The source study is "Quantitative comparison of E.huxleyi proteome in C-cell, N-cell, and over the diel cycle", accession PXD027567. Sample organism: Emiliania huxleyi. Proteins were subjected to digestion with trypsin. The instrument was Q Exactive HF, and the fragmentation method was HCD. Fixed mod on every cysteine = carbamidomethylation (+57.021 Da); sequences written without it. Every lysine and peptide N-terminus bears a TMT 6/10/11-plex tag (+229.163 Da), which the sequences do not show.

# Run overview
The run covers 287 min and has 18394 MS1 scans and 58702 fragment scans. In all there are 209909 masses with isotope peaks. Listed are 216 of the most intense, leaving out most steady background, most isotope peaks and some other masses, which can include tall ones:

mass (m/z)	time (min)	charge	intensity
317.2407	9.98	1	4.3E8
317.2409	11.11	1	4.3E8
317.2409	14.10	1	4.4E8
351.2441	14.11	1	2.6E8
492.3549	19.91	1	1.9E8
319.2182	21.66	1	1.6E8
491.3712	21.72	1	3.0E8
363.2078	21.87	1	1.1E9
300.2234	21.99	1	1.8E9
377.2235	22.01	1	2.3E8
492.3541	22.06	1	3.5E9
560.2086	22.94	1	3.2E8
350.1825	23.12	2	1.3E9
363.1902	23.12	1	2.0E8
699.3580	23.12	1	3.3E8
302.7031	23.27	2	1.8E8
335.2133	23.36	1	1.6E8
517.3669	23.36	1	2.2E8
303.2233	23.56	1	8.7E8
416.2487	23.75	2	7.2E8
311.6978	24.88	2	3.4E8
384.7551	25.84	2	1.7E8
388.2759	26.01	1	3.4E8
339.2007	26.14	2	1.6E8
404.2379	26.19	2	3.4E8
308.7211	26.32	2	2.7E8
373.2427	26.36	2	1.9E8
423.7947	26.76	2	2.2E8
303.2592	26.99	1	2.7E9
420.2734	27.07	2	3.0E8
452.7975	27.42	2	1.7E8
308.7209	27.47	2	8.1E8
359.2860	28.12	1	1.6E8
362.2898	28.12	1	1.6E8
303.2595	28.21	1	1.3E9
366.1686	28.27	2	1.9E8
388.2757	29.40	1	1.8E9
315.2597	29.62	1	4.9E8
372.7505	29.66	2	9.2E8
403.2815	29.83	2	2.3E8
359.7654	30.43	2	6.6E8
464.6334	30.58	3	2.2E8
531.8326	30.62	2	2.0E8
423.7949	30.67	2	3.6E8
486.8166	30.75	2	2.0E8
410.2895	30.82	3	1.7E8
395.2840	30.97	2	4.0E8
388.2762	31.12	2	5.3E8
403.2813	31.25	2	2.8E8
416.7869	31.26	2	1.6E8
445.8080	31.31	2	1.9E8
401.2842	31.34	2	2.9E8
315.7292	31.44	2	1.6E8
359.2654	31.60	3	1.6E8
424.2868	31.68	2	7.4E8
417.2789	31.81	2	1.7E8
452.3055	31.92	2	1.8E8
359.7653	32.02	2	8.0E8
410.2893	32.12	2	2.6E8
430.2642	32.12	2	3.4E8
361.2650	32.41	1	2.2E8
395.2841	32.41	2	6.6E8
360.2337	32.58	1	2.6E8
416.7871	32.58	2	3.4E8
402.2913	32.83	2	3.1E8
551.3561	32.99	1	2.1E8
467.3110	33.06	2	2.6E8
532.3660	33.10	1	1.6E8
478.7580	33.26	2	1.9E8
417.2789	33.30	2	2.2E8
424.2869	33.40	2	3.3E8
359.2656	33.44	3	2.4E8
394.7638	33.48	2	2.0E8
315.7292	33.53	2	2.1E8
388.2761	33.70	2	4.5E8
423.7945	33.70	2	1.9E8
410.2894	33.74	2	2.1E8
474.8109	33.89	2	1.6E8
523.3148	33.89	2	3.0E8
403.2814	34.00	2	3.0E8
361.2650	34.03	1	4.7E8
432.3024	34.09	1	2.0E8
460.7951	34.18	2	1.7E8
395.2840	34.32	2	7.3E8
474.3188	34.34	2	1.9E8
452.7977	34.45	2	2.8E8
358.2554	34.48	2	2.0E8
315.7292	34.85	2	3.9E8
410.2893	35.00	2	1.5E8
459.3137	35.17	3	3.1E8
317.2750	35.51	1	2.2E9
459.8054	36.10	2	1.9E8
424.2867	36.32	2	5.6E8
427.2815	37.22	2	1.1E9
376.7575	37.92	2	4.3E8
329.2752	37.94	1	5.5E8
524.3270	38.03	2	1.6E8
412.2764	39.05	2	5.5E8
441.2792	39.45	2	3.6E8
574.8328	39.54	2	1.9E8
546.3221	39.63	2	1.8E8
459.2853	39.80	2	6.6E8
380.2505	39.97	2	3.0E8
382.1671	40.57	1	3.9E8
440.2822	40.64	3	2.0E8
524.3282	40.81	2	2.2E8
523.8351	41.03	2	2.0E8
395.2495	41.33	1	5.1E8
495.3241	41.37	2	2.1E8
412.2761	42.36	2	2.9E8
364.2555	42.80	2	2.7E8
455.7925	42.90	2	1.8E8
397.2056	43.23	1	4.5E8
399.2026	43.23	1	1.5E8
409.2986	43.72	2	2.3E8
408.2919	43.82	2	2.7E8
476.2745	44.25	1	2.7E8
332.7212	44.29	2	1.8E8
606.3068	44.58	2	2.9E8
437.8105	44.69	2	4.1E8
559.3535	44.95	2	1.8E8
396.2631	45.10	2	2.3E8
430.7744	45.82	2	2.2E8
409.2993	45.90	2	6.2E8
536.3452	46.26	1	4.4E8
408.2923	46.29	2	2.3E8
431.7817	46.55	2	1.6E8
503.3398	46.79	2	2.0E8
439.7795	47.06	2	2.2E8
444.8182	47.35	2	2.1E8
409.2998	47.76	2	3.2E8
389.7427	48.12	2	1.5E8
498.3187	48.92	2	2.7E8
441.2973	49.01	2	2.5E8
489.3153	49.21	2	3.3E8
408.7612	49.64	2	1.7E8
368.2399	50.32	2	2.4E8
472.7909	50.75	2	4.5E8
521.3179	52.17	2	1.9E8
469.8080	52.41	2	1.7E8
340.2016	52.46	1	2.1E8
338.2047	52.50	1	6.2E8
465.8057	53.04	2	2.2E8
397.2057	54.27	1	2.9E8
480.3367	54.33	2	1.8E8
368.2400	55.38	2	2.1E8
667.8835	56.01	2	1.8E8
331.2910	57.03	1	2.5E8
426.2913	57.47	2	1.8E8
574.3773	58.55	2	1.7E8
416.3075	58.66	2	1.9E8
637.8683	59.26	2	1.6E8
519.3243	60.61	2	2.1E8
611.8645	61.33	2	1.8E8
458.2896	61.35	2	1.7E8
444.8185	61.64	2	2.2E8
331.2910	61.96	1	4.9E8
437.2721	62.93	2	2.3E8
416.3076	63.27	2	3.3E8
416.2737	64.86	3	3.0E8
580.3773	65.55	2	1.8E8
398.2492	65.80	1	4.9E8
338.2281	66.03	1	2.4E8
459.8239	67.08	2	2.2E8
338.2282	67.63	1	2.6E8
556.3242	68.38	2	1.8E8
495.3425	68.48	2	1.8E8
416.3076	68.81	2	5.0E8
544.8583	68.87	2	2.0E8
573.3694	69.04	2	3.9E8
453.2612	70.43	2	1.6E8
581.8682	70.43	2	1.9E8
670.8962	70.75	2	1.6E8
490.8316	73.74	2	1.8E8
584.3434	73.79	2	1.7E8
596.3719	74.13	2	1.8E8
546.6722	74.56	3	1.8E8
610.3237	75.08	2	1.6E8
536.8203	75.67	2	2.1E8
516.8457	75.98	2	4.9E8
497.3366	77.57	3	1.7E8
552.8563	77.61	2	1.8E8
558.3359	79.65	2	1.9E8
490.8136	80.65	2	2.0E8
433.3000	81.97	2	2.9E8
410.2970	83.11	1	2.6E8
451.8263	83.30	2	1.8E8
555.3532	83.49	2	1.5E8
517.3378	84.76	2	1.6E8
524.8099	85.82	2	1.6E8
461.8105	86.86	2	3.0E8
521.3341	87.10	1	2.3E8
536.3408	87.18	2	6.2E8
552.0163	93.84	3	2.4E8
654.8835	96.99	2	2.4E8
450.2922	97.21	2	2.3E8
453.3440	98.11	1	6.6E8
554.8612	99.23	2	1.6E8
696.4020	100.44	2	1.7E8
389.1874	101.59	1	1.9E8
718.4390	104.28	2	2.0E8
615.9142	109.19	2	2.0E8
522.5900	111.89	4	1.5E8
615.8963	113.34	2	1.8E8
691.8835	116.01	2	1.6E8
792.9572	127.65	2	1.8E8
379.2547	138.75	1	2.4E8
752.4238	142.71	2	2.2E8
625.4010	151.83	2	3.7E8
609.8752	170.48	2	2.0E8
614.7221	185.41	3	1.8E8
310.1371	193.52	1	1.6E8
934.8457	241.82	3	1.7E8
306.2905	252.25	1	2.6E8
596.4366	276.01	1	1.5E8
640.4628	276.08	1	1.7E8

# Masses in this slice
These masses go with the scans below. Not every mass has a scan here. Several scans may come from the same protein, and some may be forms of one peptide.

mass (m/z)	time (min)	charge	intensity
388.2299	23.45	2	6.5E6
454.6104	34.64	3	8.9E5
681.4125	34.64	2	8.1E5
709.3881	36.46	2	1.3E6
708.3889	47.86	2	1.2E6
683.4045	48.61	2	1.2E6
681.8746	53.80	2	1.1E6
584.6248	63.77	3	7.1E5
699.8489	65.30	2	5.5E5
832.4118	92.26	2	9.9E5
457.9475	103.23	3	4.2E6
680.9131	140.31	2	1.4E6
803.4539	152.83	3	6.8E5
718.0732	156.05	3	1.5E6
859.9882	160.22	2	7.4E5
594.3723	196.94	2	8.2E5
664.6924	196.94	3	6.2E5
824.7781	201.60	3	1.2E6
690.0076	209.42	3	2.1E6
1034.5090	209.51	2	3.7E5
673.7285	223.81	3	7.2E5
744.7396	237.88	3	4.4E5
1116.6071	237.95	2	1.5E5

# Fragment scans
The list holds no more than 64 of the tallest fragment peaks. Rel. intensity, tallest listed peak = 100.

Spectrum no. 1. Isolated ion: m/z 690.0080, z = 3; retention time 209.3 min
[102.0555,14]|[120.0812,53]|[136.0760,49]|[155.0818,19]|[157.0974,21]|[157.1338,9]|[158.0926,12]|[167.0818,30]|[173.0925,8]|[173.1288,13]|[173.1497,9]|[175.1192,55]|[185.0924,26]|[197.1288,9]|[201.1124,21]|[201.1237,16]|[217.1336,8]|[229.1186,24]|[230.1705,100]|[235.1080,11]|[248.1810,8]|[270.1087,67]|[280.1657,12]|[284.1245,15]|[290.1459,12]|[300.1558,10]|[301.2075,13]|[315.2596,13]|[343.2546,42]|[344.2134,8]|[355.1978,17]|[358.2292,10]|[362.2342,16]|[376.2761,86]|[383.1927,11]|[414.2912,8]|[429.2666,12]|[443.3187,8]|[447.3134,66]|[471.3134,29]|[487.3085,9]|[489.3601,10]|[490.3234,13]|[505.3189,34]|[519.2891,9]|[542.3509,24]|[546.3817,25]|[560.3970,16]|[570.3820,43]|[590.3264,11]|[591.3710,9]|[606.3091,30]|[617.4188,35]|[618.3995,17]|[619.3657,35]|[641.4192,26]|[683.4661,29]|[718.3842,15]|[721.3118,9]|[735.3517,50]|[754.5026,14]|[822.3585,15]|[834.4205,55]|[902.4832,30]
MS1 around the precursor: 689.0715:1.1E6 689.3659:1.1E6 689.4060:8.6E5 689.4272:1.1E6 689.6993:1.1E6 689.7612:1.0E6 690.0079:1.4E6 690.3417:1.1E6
Peaks accounted for: 102.0555 = Imm-E, 120.0812 = Imm-F, 158.0926 = y1-NH3+, 175.1192 = y1+, 230.1705 = cleaved tag, 290.1459 = y2+, 344.2134 = b1+, 606.3091 = b3+, 721.3118 = y6+, 735.3517 = b4+, 822.3585 = y7+, 834.4205 = b5+
Assignment: NFDEVVEALTSNTEDR 0.99
From: Uncharacterized protein (EHUX00137_LOCUS17809, A0A6T0E8V4)
Probably co-isolated: LFEPGEIADFGAASVASR, charge 3, m/z 689.37; its peaks: 490.3234 = b2+, 519.2891 = y5+, 590.3264 = y6+, 619.3657 = b3+, 718.3842 = y8+, 902.4832 = b6+

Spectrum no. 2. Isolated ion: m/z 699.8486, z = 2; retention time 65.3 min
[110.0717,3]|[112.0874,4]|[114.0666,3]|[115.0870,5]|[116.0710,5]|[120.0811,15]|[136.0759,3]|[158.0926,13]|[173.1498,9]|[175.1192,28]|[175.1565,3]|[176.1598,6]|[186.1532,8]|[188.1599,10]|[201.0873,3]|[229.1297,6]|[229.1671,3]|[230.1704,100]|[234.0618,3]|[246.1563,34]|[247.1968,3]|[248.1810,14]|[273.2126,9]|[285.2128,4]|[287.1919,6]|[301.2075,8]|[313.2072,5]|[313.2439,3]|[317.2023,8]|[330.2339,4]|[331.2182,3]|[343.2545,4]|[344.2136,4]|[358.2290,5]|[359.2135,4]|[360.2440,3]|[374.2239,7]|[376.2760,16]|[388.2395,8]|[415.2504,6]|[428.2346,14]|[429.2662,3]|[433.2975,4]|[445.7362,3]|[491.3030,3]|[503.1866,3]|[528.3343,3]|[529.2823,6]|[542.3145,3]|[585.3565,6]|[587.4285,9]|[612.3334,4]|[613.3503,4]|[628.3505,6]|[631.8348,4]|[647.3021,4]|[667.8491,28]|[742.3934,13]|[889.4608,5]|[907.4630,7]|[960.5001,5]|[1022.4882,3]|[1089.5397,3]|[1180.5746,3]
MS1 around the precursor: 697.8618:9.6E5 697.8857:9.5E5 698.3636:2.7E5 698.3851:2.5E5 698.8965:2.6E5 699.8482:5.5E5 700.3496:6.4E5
Peaks accounted for: 112.0874 = Imm-R-NH3, 120.0811 = Imm-F, 158.0926 = y1-NH3+, 175.1192 = y1+, 229.1297 = y2-NH3+, 230.1704 = cleaved tag, 246.1563 = y2+, 428.2346 = b2-CH4SO+, 529.2823 = b3-CH4SO+, 628.3505 = b4-CH4SO+, 667.8491 = p-CH4SO++, 742.3934 = b5-CH4SO+, 889.4608 = y8-H2O+, 907.4630 = y8+, 960.5001 = b7-CH4SO+, 1022.4882 = y9+, 1089.5397 = b8-CH4SO+
Assignment: M[+15.9949]DTVNFAEAR 0.60
From: Choice-of-anchor I domain-containing protein (EMIHUDRAFT_469213, R1EQL5), if the peptide is right

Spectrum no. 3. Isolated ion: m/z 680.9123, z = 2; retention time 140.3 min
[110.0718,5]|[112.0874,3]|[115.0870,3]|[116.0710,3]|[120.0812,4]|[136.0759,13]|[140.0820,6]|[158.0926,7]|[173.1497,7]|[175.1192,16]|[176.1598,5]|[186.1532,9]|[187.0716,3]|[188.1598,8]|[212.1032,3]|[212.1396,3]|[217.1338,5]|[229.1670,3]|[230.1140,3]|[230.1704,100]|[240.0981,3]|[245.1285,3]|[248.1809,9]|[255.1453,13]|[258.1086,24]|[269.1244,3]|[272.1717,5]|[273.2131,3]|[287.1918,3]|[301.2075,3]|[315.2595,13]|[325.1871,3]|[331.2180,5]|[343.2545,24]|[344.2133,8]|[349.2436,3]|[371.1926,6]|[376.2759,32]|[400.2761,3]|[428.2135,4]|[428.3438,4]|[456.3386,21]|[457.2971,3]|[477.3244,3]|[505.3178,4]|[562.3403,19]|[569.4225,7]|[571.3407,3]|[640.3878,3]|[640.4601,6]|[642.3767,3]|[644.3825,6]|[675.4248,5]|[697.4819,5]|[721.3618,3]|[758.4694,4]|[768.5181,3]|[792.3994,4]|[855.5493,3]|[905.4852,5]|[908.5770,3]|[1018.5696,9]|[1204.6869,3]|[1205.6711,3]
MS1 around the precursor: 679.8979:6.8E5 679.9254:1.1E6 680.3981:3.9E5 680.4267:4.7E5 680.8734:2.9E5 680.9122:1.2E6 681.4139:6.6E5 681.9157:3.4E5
Peaks accounted for: 112.0874 = Imm-R-NH3, 136.0759 = Imm-Y, 158.0926 = y1-NH3+, 175.1192 = y1+, 212.1032 = int. ASA-H2O, 230.1140 = int. ASA, 230.1704 = cleaved tag, 255.1453 = y2-NH3+, 272.1717 = y2+, 315.2595 = a1+, 343.2545 = b1+, 428.3438 = a2+, 456.3386 = b2+, 569.4225 = b3+, 640.4601 = b4+, 697.4819 = b5+, 721.3618 = y7+, 768.5181 = b6+, 792.3994 = y8+, 855.5493 = b7+, 905.4852 = y9+, 908.5770 = b8-H2O+, 1018.5696 = y10+
Assignment: LLIAGASAYPR 0.99
From: Serine hydroxymethyltransferase (EMIHUDRAFT_422976, R1DZ60)

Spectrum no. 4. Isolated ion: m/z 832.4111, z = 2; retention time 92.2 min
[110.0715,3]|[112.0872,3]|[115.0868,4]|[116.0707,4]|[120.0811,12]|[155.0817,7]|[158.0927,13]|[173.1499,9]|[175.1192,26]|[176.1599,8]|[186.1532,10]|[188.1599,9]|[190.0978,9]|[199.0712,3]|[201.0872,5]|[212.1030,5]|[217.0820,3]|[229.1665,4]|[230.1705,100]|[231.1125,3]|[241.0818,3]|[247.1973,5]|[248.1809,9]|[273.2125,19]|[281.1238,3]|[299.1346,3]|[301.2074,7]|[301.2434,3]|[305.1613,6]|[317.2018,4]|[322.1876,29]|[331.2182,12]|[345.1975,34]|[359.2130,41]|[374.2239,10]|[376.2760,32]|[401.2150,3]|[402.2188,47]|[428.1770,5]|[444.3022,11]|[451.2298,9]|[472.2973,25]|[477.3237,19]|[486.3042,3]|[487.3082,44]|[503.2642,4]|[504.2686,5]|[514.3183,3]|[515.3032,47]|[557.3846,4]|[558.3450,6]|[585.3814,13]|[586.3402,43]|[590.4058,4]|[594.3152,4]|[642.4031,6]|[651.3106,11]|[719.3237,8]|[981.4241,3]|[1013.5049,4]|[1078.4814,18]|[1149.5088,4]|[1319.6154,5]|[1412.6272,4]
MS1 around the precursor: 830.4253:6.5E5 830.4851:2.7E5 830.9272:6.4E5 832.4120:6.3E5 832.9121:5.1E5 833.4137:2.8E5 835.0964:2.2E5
Peaks accounted for: 112.0872 = Imm-R-NH3, 120.0811 = Imm-F, 155.0817 = int. PG, 158.0927 = y1-NH3+, 175.1192 = y1+, 199.0712 = int. SE-H2O, 201.0872 = int. EA, 212.1030 = int. PGG, 217.0820 = int. SE, 230.1705 = cleaved tag, 299.1346 = int. PGGS, 305.1613 = y2-NH3+, 317.2018 = a1+, 322.1876 = y2+, 345.1975 = b1+, 374.2239 = a2+, 402.2188 = b2+, 428.1770 = int. PGGSE, 451.2298 = y3+, 487.3082 = a3+, 515.3032 = b3+, 558.3450 = a4+, 586.3402 = b4+, 651.3106 = y5+, 981.4241 = y9+, 1013.5049 = b9+, 1078.4814 = y10+, 1149.5088 = y11+, 1319.6154 = y13+
Assignment: DGLAPGGSEAEEFR 0.99
From: SOUL heme-binding protein (EMIHUDRAFT_237069, R1ET63)

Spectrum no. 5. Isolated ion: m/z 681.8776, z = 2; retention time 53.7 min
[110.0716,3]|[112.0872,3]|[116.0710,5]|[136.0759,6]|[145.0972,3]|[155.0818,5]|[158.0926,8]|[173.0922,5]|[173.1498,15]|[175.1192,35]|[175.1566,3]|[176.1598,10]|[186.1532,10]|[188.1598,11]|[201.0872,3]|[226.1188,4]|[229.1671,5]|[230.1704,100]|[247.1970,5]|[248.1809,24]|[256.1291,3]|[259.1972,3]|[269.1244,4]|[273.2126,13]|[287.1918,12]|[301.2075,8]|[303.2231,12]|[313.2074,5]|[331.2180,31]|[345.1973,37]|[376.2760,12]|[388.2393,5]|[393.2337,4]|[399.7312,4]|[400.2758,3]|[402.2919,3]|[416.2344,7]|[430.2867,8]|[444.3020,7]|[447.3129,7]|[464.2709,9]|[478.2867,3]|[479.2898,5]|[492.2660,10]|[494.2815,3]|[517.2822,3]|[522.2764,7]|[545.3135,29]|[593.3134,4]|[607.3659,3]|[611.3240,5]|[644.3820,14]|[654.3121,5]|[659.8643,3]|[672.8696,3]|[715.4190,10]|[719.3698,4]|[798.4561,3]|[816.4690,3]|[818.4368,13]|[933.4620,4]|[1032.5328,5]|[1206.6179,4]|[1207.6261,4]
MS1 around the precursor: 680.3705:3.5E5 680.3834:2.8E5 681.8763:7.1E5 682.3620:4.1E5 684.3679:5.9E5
Peaks accounted for: 112.0872 = Imm-R-NH3, 158.0926 = y1-NH3+, 175.1192 = y1+, 230.1704 = cleaved tag, 303.2231 = a1+, 331.2180 = b1+, 402.2919 = a2+, 430.2867 = b2+, 545.3135 = b3+, 644.3820 = b4+, 672.8696 = p-H2O++, 715.4190 = b5+, 719.3698 = y7+, 798.4561 = b6-H2O+, 816.4690 = b6+, 818.4368 = y8+, 933.4620 = y9+, 1032.5328 = y10+
Assignment: TVDVATATAER 0.99
From: Choice-of-anchor I domain-containing protein (EMIHUDRAFT_469213, R1EQL5)

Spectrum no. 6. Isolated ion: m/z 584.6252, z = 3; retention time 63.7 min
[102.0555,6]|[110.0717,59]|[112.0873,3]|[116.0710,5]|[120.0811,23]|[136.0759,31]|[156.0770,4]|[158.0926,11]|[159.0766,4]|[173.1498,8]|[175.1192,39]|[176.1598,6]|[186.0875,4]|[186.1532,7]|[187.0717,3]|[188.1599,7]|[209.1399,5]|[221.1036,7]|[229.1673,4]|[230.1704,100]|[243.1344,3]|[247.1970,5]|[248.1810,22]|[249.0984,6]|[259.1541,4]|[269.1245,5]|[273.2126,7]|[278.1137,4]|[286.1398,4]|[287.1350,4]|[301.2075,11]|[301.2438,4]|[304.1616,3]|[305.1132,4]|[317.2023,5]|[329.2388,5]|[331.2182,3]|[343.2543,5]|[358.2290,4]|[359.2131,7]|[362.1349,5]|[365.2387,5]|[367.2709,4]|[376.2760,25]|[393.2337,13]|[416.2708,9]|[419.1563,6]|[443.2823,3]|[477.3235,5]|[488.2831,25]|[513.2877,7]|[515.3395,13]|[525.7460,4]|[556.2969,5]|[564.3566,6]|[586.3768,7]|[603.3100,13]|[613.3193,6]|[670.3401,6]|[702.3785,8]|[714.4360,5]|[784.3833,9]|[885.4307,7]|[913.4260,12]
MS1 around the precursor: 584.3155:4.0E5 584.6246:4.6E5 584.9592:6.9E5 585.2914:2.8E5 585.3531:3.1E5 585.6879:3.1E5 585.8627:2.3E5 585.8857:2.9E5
Peaks accounted for: 102.0555 = Imm-E, 110.0717 = Imm-H, 112.0873 = Imm-R-NH3, 136.0759 = Imm-Y, 158.0926 = y1-NH3+, 175.1192 = y1+, 230.1704 = cleaved tag, 278.1137 = int. YGG, 286.1398 = int. VDA, 287.1350 = y2-NH3+, 304.1616 = y2+, 365.2387 = a1+, 393.2337 = b1+, 488.2831 = y4+, 525.7460 = b7++, 556.2969 = b2+, 603.3100 = y5+, 613.3193 = b3+, 670.3401 = b4+, 702.3785 = y6+, 784.3833 = b5+, 885.4307 = a6+, 913.4260 = b6+
Assignment: YYGGNEHVDALER 0.99
From: Serine hydroxymethyltransferase (EMIHUDRAFT_422976, R1DZ60)

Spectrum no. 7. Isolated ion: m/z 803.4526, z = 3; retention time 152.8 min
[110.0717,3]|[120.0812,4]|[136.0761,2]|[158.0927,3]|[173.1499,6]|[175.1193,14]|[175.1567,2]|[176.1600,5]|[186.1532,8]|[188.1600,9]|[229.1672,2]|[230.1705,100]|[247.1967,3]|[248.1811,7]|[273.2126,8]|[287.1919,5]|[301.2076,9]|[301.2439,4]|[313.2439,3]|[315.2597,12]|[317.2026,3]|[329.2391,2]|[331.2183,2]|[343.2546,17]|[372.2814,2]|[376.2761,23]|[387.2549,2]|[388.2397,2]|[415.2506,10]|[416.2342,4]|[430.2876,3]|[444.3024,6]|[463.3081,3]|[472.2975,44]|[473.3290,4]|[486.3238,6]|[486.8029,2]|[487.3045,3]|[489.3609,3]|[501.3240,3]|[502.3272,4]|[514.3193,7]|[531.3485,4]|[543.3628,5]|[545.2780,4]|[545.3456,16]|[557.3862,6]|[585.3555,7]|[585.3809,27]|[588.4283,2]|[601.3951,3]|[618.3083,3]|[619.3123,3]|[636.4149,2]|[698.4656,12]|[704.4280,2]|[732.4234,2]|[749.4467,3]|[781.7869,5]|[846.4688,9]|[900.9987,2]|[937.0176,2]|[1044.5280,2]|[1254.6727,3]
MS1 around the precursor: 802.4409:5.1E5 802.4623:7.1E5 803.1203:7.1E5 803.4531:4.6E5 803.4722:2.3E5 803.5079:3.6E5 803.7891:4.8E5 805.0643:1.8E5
Peaks accounted for: 120.0812 = Imm-F, 158.0927 = y1-NH3+, 175.1193 = y1+, 230.1705 = cleaved tag, 273.2126 = a1+, 301.2076 = b1+, 387.2549 = a2+, 415.2506 = b2+, 486.3238 = a3+, 514.3193 = b3+, 543.3628 = y5+, 545.3456 = b6++, 585.3555 = b4+, 704.4280 = a5+, 732.4234 = b5+, 781.7869 = p-CH4SO+++, 846.4688 = y8+, 1044.5280 = y10-CH4SO+, 1254.6727 = y12-CH4SO+
Assignment: ANVAFKPLM[+15.9949]DSSEAVVVR as its M+1 isotope 0.98
From: Uncharacterized protein (EHUX00137_LOCUS17809, A0A6T0E8V4)

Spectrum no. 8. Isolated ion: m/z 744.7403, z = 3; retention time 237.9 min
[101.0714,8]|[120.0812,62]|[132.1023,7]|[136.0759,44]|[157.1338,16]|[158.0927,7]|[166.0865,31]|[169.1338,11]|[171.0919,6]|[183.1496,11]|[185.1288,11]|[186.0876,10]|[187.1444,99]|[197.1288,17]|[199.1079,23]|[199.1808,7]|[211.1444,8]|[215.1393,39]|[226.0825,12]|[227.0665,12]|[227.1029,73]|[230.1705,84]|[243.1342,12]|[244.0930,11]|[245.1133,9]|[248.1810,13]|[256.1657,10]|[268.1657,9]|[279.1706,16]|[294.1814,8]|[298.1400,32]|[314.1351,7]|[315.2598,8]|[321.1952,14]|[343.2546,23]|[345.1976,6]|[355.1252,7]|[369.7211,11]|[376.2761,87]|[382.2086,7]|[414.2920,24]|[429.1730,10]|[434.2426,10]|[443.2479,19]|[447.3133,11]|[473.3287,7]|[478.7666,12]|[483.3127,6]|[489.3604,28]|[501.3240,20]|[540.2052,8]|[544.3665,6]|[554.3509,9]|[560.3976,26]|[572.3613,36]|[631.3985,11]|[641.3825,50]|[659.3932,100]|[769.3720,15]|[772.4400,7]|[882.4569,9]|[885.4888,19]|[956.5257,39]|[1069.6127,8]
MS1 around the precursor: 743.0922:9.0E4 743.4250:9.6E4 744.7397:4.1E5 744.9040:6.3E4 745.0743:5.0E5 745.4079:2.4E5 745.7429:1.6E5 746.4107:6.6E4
Peaks accounted for: 101.0714 = Imm-Q, 120.0812 = Imm-F, 166.0865 = y1+, 230.1705 = cleaved tag, 279.1706 = y2+, 298.1400 = int. PEA, 314.1351 = int. SPE, 315.2598 = a1+, 343.2546 = b1+, 414.2920 = b2+, 429.1730 = int. DQNA, 473.3287 = a3+, 483.3127 = b3-H2O+, 501.3240 = b3+, 544.3665 = a4+, 554.3509 = b4-H2O+, 572.3613 = b4+, 631.3985 = a5+, 641.3825 = b5-H2O+, 659.3932 = b5+, 885.4888 = b7+, 956.5257 = b8+, 1069.6127 = b9+
Assignment: LASASPEAIIEDQNAITLF 0.99
From: Photosystem II Psb31 protein domain-containing protein (EMIHUDRAFT_453367, R1D7M1)

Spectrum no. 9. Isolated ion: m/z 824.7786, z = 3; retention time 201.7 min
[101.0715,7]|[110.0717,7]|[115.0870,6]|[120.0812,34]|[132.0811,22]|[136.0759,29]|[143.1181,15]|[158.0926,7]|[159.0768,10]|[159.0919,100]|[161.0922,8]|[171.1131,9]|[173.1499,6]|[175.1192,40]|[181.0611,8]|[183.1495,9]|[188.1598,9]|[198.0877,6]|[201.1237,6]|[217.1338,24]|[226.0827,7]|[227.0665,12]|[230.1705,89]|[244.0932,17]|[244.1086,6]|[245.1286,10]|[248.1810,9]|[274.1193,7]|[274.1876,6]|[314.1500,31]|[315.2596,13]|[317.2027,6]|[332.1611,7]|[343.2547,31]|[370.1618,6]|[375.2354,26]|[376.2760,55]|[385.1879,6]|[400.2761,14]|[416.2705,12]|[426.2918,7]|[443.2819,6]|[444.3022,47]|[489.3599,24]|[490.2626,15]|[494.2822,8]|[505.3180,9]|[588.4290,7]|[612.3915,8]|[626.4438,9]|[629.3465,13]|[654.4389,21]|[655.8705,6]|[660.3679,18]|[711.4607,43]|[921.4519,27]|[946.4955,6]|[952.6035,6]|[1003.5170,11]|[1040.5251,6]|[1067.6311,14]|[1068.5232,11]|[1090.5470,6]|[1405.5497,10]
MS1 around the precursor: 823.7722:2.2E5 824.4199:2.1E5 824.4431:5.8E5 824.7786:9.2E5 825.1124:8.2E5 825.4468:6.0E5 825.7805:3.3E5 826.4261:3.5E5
Peaks accounted for: 101.0715 = Imm-Q, 158.0926 = y1-NH3+, 159.0919 = Imm-W, 175.1192 = y1+, 230.1705 = cleaved tag, 274.1876 = y2+, 315.2596 = a1+, 343.2547 = b1+, 375.2354 = y3+, 426.2918 = b2-H2O+, 444.3022 = b2+, 490.2626 = y4+, 626.4438 = a4+, 654.4389 = b4+, 660.3679 = y6+, 711.4607 = b5+, 946.4955 = y9+, 952.6035 = b7+, 1003.5170 = y10+, 1067.6311 = b8+, 1090.5470 = y11+
Assignment: LTPLGLQDWGASGGTQGLDTVR as its M+1 isotope 0.99
From: Choice-of-anchor I domain-containing protein (EMIHUDRAFT_469213, R1EQL5)

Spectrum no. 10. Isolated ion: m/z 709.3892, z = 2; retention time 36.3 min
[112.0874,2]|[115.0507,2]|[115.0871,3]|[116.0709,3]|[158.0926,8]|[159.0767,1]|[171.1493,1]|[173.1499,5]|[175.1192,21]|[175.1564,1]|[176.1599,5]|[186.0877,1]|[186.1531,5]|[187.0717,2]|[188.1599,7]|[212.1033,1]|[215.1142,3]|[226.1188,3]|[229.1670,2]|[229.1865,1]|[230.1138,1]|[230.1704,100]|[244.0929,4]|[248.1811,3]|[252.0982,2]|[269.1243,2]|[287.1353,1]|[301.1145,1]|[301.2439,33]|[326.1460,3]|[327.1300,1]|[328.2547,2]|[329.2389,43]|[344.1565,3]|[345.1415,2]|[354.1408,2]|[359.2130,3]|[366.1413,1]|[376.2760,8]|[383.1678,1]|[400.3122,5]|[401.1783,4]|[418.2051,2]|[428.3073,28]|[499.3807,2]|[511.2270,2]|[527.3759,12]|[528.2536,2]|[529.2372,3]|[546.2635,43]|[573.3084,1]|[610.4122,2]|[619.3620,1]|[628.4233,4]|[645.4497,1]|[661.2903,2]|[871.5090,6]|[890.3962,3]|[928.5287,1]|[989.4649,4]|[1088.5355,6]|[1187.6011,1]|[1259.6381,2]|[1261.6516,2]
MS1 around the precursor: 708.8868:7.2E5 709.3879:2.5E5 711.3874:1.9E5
Peaks accounted for: 112.0874 = Imm-R-NH3, 115.0507 = int. GG, 158.0926 = y1-NH3+, 159.0767 = int. GE-CO, 175.1192 = y1+, 186.0877 = int. GAG, 187.0717 = int. GE, 212.1033 = int. TQ-H2O, 230.1138 = int. TQ, 230.1704 = cleaved tag, 244.0929 = int. QD, 287.1353 = y2-NH3+, 301.1145 = int. QDG, 301.2439 = a1+, 327.1300 = int. TQD-H2O, 329.2389 = b1+, 344.1565 = y3-NH3+, 345.1415 = int. TQD, 400.3122 = a2+, 401.1783 = y4-NH3+, 418.2051 = y4+, 428.3073 = b2+, 499.3807 = a3+, 527.3759 = b3+, 528.2536 = y6-H2O+, 529.2372 = y6-NH3+, 546.2635 = y6+, 610.4122 = b4-H2O+, 628.4233 = b4+, 661.2903 = y7+, 871.5090 = b6+, 890.3962 = y9+, 928.5287 = b7+, 989.4649 = y10+, 1088.5355 = y11+
Assignment: VVVTQDGAGGER as its M+1 isotope 0.99
From: Uncharacterized protein (EHUX00137_LOCUS17809, A0A6T0E8V4)

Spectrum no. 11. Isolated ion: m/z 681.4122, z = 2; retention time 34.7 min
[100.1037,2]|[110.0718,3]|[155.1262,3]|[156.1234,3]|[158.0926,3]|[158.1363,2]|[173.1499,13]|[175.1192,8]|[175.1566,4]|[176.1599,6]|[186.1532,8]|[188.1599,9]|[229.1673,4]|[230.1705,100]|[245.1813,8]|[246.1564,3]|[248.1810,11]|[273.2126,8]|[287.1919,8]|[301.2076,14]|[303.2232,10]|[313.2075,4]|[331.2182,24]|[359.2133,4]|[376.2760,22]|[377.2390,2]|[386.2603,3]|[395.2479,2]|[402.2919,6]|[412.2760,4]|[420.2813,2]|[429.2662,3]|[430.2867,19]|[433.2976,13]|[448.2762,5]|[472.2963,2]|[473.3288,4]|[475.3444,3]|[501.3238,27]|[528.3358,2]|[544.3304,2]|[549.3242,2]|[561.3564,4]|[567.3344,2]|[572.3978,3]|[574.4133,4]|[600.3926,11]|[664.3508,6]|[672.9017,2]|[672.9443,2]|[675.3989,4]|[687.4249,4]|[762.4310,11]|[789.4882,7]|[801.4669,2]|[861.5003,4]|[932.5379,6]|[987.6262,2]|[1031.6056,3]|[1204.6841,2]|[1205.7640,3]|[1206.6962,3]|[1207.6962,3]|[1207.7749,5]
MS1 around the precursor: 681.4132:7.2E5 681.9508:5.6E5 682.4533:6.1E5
Peaks accounted for: 230.1705 = cleaved tag, 303.2232 = a1+, 331.2182 = b1+, 376.2760 = y1+, 402.2919 = a2+, 412.2760 = b2-H2O+, 430.2867 = b2+, 433.2976 = y2+, 473.3288 = a3+, 501.3238 = b3+, 544.3304 = y3-NH3+, 561.3564 = y3+, 572.3978 = a4+, 600.3926 = b4+, 672.9017 = p-NH3++, 675.3989 = y4+, 687.4249 = b5+, 762.4310 = y5+, 801.4669 = b6+, 861.5003 = y6+, 932.5379 = y7+, 1031.6056 = y8+
Assignment: TVAVSNQGK 0.99
From: Choice-of-anchor I domain-containing protein (EMIHUDRAFT_469213, R1EQL5)

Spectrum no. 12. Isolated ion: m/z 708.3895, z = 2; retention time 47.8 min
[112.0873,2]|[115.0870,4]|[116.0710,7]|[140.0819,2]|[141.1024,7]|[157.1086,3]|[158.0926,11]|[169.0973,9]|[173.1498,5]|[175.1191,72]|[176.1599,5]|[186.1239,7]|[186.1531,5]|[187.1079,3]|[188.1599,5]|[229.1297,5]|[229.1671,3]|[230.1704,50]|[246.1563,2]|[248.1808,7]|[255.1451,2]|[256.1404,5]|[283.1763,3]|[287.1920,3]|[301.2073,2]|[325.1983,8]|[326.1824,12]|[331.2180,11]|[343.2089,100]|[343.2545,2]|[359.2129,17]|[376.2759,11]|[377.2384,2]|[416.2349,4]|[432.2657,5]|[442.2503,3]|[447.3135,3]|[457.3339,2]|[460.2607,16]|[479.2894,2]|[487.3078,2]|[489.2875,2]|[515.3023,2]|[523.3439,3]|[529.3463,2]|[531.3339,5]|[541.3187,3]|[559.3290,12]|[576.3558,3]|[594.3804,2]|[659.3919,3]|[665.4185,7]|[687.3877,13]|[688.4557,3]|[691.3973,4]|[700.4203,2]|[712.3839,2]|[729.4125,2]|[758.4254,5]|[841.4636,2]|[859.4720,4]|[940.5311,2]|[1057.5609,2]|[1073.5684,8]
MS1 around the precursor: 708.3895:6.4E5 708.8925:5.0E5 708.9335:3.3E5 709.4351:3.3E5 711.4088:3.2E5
Peaks accounted for: 112.0873 = Imm-R-NH3, 141.1024 = int. PA-CO, 157.1086 = y1-H2O+, 158.0926 = y1-NH3+, 169.0973 = int. PA, 175.1191 = y1+, 229.1297 = y2-NH3+, 230.1704 = cleaved tag, 246.1563 = y2+, 325.1983 = y3-H2O+, 326.1824 = y3-NH3+, 331.2180 = a1+, 343.2089 = y3+, 359.2129 = b1+, 432.2657 = a2+, 442.2503 = b2-H2O+, 460.2607 = b2+, 531.3339 = a3+, 541.3187 = b3-H2O+, 559.3290 = b3+, 659.3919 = a4+, 687.3877 = b4+, 758.4254 = b5+, 841.4636 = b6-H2O+, 859.4720 = b6+, 940.5311 = b7-H2O+, 1057.5609 = y10+, 1073.5684 = b8+
Assignment: ETVQATVDPAR 0.99
From: SAM domain-containing protein (EMIHUDRAFT_115332, R1CSC5)

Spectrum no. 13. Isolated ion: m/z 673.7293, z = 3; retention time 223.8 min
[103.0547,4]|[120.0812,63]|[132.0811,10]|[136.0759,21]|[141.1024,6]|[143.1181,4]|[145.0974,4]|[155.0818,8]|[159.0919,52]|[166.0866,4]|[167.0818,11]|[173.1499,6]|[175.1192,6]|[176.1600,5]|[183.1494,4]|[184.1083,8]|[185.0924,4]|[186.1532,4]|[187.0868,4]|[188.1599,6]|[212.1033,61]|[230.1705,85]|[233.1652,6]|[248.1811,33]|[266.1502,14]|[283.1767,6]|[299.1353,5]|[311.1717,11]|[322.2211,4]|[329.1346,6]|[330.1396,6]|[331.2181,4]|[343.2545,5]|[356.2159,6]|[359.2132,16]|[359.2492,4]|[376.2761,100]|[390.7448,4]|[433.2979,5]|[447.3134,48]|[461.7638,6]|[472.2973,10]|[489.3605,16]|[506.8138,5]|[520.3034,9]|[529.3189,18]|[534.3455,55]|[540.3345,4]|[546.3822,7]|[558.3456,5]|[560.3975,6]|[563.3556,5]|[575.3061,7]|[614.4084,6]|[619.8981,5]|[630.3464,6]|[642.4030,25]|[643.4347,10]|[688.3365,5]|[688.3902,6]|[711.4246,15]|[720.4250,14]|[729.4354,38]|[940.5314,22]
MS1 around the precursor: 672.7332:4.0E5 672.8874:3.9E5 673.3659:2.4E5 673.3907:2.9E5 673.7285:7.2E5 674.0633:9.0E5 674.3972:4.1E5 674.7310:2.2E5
Peaks accounted for: 120.0812 = Imm-F, 159.0919 = Imm-W, 167.0818 = int. SP-H2O, 184.1083 = int. PN-CO, 185.0924 = int. SP, 212.1033 = int. PN, 230.1705 = cleaved tag, 299.1353 = int. SPN, 311.1717 = int. PNV, 331.2181 = a1+, 359.2132 = b1+, 359.2492 = y1-NH3+, 376.2761 = y1+, 447.3134 = y2+, 472.2973 = b2+, 529.3189 = b3+, 534.3455 = y3+, 614.4084 = a4+, 642.4030 = b4+, 711.4246 = b5-H2O+, 720.4250 = y4+, 729.4354 = b5+, 940.5314 = b7+
Assignment: EIGLSPNVFLWSAK 0.99
From: SAM domain-containing protein (EMIHUDRAFT_115332, R1CSC5)

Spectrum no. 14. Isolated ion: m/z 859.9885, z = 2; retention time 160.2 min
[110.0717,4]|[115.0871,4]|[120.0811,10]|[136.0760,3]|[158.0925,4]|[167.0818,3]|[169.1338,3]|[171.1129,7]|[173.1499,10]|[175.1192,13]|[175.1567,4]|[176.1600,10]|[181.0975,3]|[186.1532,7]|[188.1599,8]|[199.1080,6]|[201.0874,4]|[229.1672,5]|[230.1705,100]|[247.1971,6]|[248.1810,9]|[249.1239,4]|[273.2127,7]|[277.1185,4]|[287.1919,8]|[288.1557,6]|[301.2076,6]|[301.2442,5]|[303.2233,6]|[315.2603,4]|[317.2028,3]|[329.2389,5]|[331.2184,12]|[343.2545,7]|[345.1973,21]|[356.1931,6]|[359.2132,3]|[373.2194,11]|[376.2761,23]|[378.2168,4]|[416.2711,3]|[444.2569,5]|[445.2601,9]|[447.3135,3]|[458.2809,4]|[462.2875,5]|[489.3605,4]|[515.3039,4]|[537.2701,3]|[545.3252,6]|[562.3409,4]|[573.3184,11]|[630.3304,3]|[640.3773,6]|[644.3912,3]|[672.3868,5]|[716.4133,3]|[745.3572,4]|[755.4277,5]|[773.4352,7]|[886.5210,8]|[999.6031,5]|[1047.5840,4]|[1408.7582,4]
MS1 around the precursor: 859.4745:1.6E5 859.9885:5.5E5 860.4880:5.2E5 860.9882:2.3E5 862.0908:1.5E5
Peaks accounted for: 120.0811 = Imm-F, 230.1705 = cleaved tag, 288.1557 = y3+, 303.2233 = a1+, 331.2184 = b1+, 444.2569 = y4+, 445.2601 = b2+, 545.3252 = a3+, 573.3184 = b3+, 644.3912 = a4+, 672.3868 = b4+, 716.4133 = b10++, 755.4277 = b5-H2O+, 773.4352 = b5+, 886.5210 = b6+, 999.6031 = b7+, 1047.5840 = y9+
Assignment: TNQVTLIFERPTA 0.99
From: Uncharacterized protein (EHUX00137_LOCUS17809, A0A6T0E8V4)

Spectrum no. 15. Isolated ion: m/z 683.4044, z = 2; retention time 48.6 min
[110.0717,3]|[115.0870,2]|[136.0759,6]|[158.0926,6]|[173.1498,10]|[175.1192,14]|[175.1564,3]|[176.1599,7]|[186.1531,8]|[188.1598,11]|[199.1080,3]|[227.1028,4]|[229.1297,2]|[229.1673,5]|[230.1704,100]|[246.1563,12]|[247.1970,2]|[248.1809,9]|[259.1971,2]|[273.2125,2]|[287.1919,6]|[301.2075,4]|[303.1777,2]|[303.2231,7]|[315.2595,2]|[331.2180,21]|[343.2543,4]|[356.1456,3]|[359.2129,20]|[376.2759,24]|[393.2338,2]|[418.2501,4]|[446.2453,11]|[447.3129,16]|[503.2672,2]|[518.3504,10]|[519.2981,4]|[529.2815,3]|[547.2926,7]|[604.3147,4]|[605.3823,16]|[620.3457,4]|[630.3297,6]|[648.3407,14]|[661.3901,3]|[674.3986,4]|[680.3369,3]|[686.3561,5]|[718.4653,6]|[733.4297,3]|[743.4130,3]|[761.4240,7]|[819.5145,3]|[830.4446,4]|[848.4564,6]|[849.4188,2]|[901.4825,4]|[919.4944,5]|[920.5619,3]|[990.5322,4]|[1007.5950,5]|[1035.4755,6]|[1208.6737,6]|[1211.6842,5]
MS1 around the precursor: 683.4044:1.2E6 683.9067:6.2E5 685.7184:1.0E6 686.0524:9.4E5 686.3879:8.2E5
Peaks accounted for: 230.1704 = cleaved tag, 331.2180 = a1+, 359.2129 = b1+, 376.2759 = y1+, 418.2501 = a2+, 446.2453 = b2+, 447.3129 = y2+, 518.3504 = y3+, 519.2981 = a3+, 529.2815 = b3-H2O+, 547.2926 = b3+, 605.3823 = y4+, 620.3457 = a4+, 630.3297 = b4-H2O+, 648.3407 = b4+, 674.3986 = p-H2O++, 718.4653 = y5+, 733.4297 = a5+, 743.4130 = b5-H2O+, 761.4240 = b5+, 819.5145 = y6+, 830.4446 = b6-H2O+, 848.4564 = b6+, 901.4825 = b7-H2O+, 919.4944 = b7+, 920.5619 = y7+, 990.5322 = b8+, 1007.5950 = y8+
Assignment: ESTTLSAAK 0.99
From: SOUL heme-binding protein (EMIHUDRAFT_237069, R1ET63)

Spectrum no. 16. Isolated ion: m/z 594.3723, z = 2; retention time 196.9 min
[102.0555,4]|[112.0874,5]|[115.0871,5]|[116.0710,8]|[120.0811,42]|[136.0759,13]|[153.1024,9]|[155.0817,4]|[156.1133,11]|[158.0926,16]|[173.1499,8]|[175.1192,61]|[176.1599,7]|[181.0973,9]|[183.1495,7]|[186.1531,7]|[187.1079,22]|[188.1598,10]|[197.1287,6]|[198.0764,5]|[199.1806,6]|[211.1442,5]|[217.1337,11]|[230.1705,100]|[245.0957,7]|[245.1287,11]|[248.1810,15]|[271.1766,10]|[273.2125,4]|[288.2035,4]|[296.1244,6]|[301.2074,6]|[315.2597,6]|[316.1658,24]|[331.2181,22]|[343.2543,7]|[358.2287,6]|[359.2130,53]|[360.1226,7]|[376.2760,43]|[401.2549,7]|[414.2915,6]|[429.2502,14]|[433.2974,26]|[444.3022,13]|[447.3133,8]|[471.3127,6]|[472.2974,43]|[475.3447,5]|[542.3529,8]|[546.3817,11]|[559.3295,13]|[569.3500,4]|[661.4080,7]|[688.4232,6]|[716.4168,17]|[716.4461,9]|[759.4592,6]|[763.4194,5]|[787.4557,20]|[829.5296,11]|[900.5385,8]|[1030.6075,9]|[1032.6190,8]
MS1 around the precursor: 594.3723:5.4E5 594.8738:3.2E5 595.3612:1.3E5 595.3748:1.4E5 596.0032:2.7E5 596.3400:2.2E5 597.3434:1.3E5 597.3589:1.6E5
Peaks accounted for: 102.0555 = Imm-E, 112.0874 = Imm-R-NH3, 120.0811 = Imm-F, 158.0926 = y1-NH3+, 175.1192 = y1+, 230.1705 = cleaved tag, 271.1766 = y2-NH3+, 288.2035 = y2+, 316.1658 = int. PFA, 331.2181 = a1+, 359.2130 = b1+, 429.2502 = int. LPFA, 444.3022 = a2+, 472.2974 = b2+, 569.3500 = b3+, 688.4232 = a4+, 716.4168 = b4+, 716.4461 = y6+, 759.4592 = a5+, 787.4557 = b5+, 829.5296 = y7+, 900.5385 = b6+
Assignment: ELPFALLR 0.99
From: SOUL heme-binding protein (EMIHUDRAFT_237069, R1ET63)

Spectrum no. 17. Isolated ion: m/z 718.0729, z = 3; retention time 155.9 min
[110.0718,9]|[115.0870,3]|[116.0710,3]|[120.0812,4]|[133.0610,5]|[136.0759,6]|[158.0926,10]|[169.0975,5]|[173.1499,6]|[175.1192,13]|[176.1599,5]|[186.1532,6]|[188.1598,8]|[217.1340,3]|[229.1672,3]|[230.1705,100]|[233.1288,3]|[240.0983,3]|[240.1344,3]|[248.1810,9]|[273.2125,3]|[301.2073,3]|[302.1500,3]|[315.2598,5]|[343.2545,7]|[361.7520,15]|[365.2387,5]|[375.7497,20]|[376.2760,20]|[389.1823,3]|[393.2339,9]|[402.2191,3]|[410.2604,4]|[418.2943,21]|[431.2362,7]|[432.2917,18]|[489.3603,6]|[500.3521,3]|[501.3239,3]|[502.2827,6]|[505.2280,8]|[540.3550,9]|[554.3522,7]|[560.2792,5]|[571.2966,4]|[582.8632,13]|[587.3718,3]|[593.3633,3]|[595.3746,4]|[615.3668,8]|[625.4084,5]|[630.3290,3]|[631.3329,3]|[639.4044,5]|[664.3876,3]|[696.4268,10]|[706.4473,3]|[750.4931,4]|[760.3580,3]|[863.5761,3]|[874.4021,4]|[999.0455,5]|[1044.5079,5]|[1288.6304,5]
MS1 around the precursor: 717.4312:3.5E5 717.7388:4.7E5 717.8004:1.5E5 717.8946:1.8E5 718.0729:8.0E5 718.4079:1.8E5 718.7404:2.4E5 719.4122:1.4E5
Peaks accounted for: 120.0812 = Imm-F, 136.0759 = Imm-Y, 158.0926 = y1-NH3+, 175.1192 = y1+, 230.1705 = cleaved tag, 302.1500 = int. PFG, 365.2387 = a1+, 375.7497 = b2++, 393.2339 = b1+, 431.2362 = y4+, 432.2917 = b3++, 554.3522 = b5++, 560.2792 = y5+, 582.8632 = b6++, 639.4044 = b7++, 696.4268 = b8++, 750.4931 = b2+, 760.3580 = y7+, 863.5761 = b3+, 874.4021 = y8+, 1044.5079 = y10+, 1288.6304 = y12+
Assignment: YKLPFGLNAEEQAGR as its M+1 isotope 0.99
From: Uncharacterized protein (EHUX00137_LOCUS17809, A0A6T0E8V4)

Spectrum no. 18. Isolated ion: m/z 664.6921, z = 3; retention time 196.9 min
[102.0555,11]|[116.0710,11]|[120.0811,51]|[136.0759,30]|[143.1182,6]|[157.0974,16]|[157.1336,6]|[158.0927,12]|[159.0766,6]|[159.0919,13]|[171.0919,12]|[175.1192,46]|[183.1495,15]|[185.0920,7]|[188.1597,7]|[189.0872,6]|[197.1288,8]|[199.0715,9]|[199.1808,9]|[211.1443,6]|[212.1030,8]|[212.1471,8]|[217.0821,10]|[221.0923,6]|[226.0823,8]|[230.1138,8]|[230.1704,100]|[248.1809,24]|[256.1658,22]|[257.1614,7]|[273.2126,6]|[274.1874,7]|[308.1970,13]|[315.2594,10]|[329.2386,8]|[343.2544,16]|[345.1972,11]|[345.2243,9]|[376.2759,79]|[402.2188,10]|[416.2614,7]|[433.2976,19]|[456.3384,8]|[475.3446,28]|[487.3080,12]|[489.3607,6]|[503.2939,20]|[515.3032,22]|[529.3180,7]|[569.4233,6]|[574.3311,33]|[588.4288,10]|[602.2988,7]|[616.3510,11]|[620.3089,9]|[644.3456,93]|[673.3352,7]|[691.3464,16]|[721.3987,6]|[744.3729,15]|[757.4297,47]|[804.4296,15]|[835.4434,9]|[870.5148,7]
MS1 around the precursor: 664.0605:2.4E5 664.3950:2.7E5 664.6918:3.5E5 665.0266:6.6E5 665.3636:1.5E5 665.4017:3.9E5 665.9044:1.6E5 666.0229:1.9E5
Peaks accounted for: 102.0555 = Imm-E, 120.0811 = Imm-F, 158.0927 = y1-NH3+, 175.1192 = y1+, 212.1030 = int. ASA-H2O, 230.1138 = int. ASA, 230.1704 = cleaved tag, 257.1614 = y2-NH3+, 274.1874 = y2+, 345.1972 = b1+, 345.2243 = y3+, 402.2188 = b2+, 416.2614 = y4+, 487.3080 = a3+, 503.2939 = y5+, 515.3032 = b3+, 574.3311 = y6+, 616.3510 = a4+, 644.3456 = b4+, 721.3987 = y7+, 757.4297 = b5+, 835.4434 = y8+, 870.5148 = b6+
Assignment: DGLELIASENFASAAVR 0.99
From: Serine hydroxymethyltransferase (EMIHUDRAFT_422976, R1DZ60)

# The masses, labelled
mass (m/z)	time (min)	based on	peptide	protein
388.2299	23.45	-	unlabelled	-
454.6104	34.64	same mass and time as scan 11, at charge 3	TVAVSNQGK	Choice-of-anchor I domain-containing protein (R1EQL5)
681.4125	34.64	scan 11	TVAVSNQGK	Choice-of-anchor I domain-containing protein (R1EQL5)
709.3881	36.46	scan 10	VVVTQDGAGGER as its M+1 isotope	Uncharacterized protein (A0A6T0E8V4)
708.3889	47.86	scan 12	ETVQATVDPAR	SAM domain-containing protein (R1CSC5)
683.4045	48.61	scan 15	ESTTLSAAK	SOUL heme-binding protein (R1ET63)
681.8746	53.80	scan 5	TVDVATATAER	Choice-of-anchor I domain-containing protein (R1EQL5)
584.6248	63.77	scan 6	YYGGNEHVDALER	Serine hydroxymethyltransferase (R1DZ60)
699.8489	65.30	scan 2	M[+15.9949]DTVNFAEAR (uncertain)	Choice-of-anchor I domain-containing protein (R1EQL5), if the peptide is right
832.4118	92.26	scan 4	DGLAPGGSEAEEFR	SOUL heme-binding protein (R1ET63)
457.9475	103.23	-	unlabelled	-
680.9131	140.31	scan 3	LLIAGASAYPR	Serine hydroxymethyltransferase (R1DZ60)
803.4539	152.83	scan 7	ANVAFKPLM[+15.9949]DSSEAVVVR as its M+1 isotope	Uncharacterized protein (A0A6T0E8V4)
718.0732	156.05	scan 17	YKLPFGLNAEEQAGR as its M+1 isotope	Uncharacterized protein (A0A6T0E8V4)
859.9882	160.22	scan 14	TNQVTLIFERPTA	Uncharacterized protein (A0A6T0E8V4)
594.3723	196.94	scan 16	ELPFALLR	SOUL heme-binding protein (R1ET63)
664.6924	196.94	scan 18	DGLELIASENFASAAVR	Serine hydroxymethyltransferase (R1DZ60)
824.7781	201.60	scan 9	LTPLGLQDWGASGGTQGLDTVR as its M+1 isotope	Choice-of-anchor I domain-containing protein (R1EQL5)
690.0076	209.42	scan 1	NFDEVVEALTSNTEDR	Uncharacterized protein (A0A6T0E8V4)
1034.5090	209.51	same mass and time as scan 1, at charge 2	NFDEVVEALTSNTEDR	Uncharacterized protein (A0A6T0E8V4)
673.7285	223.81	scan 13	EIGLSPNVFLWSAK	SAM domain-containing protein (R1CSC5)
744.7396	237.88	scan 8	LASASPEAIIEDQNAITLF	Photosystem II Psb31 protein domain-containing protein (R1D7M1)
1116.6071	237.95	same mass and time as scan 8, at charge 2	LASASPEAIIEDQNAITLF	Photosystem II Psb31 protein domain-containing protein (R1D7M1)

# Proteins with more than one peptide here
- Scans 1, 7, 10, 14 and 17: 5 peptides of Uncharacterized protein (EHUX00137_LOCUS17809, A0A6T0E8V4). These scans cover residues 56-100 and 146-174 of its 174 residues.
- Scans 3, 6 and 18: 3 peptides of Serine hydroxymethyltransferase (EMIHUDRAFT_422976, R1DZ60). These scans cover residues 67-83, 103-115 and 218-228 of its 481 residues.
- Scans 4, 15 and 16: 3 peptides of SOUL heme-binding protein (EMIHUDRAFT_237069, R1ET63). These scans cover residues 114-121, 185-193 and 278-291 of its 317 residues.
- Scans 5, 9 and 11: 3 peptides of Choice-of-anchor I domain-containing protein (EMIHUDRAFT_469213, R1EQL5). These scans cover residues 159-167 and 280-312 of its 759 residues. Scan 2 may belong here too.
- Scans 12 and 13: 2 peptides of SAM domain-containing protein (EMIHUDRAFT_115332, R1CSC5). These scans cover residues 200-213 and 313-323 of its 403 residues.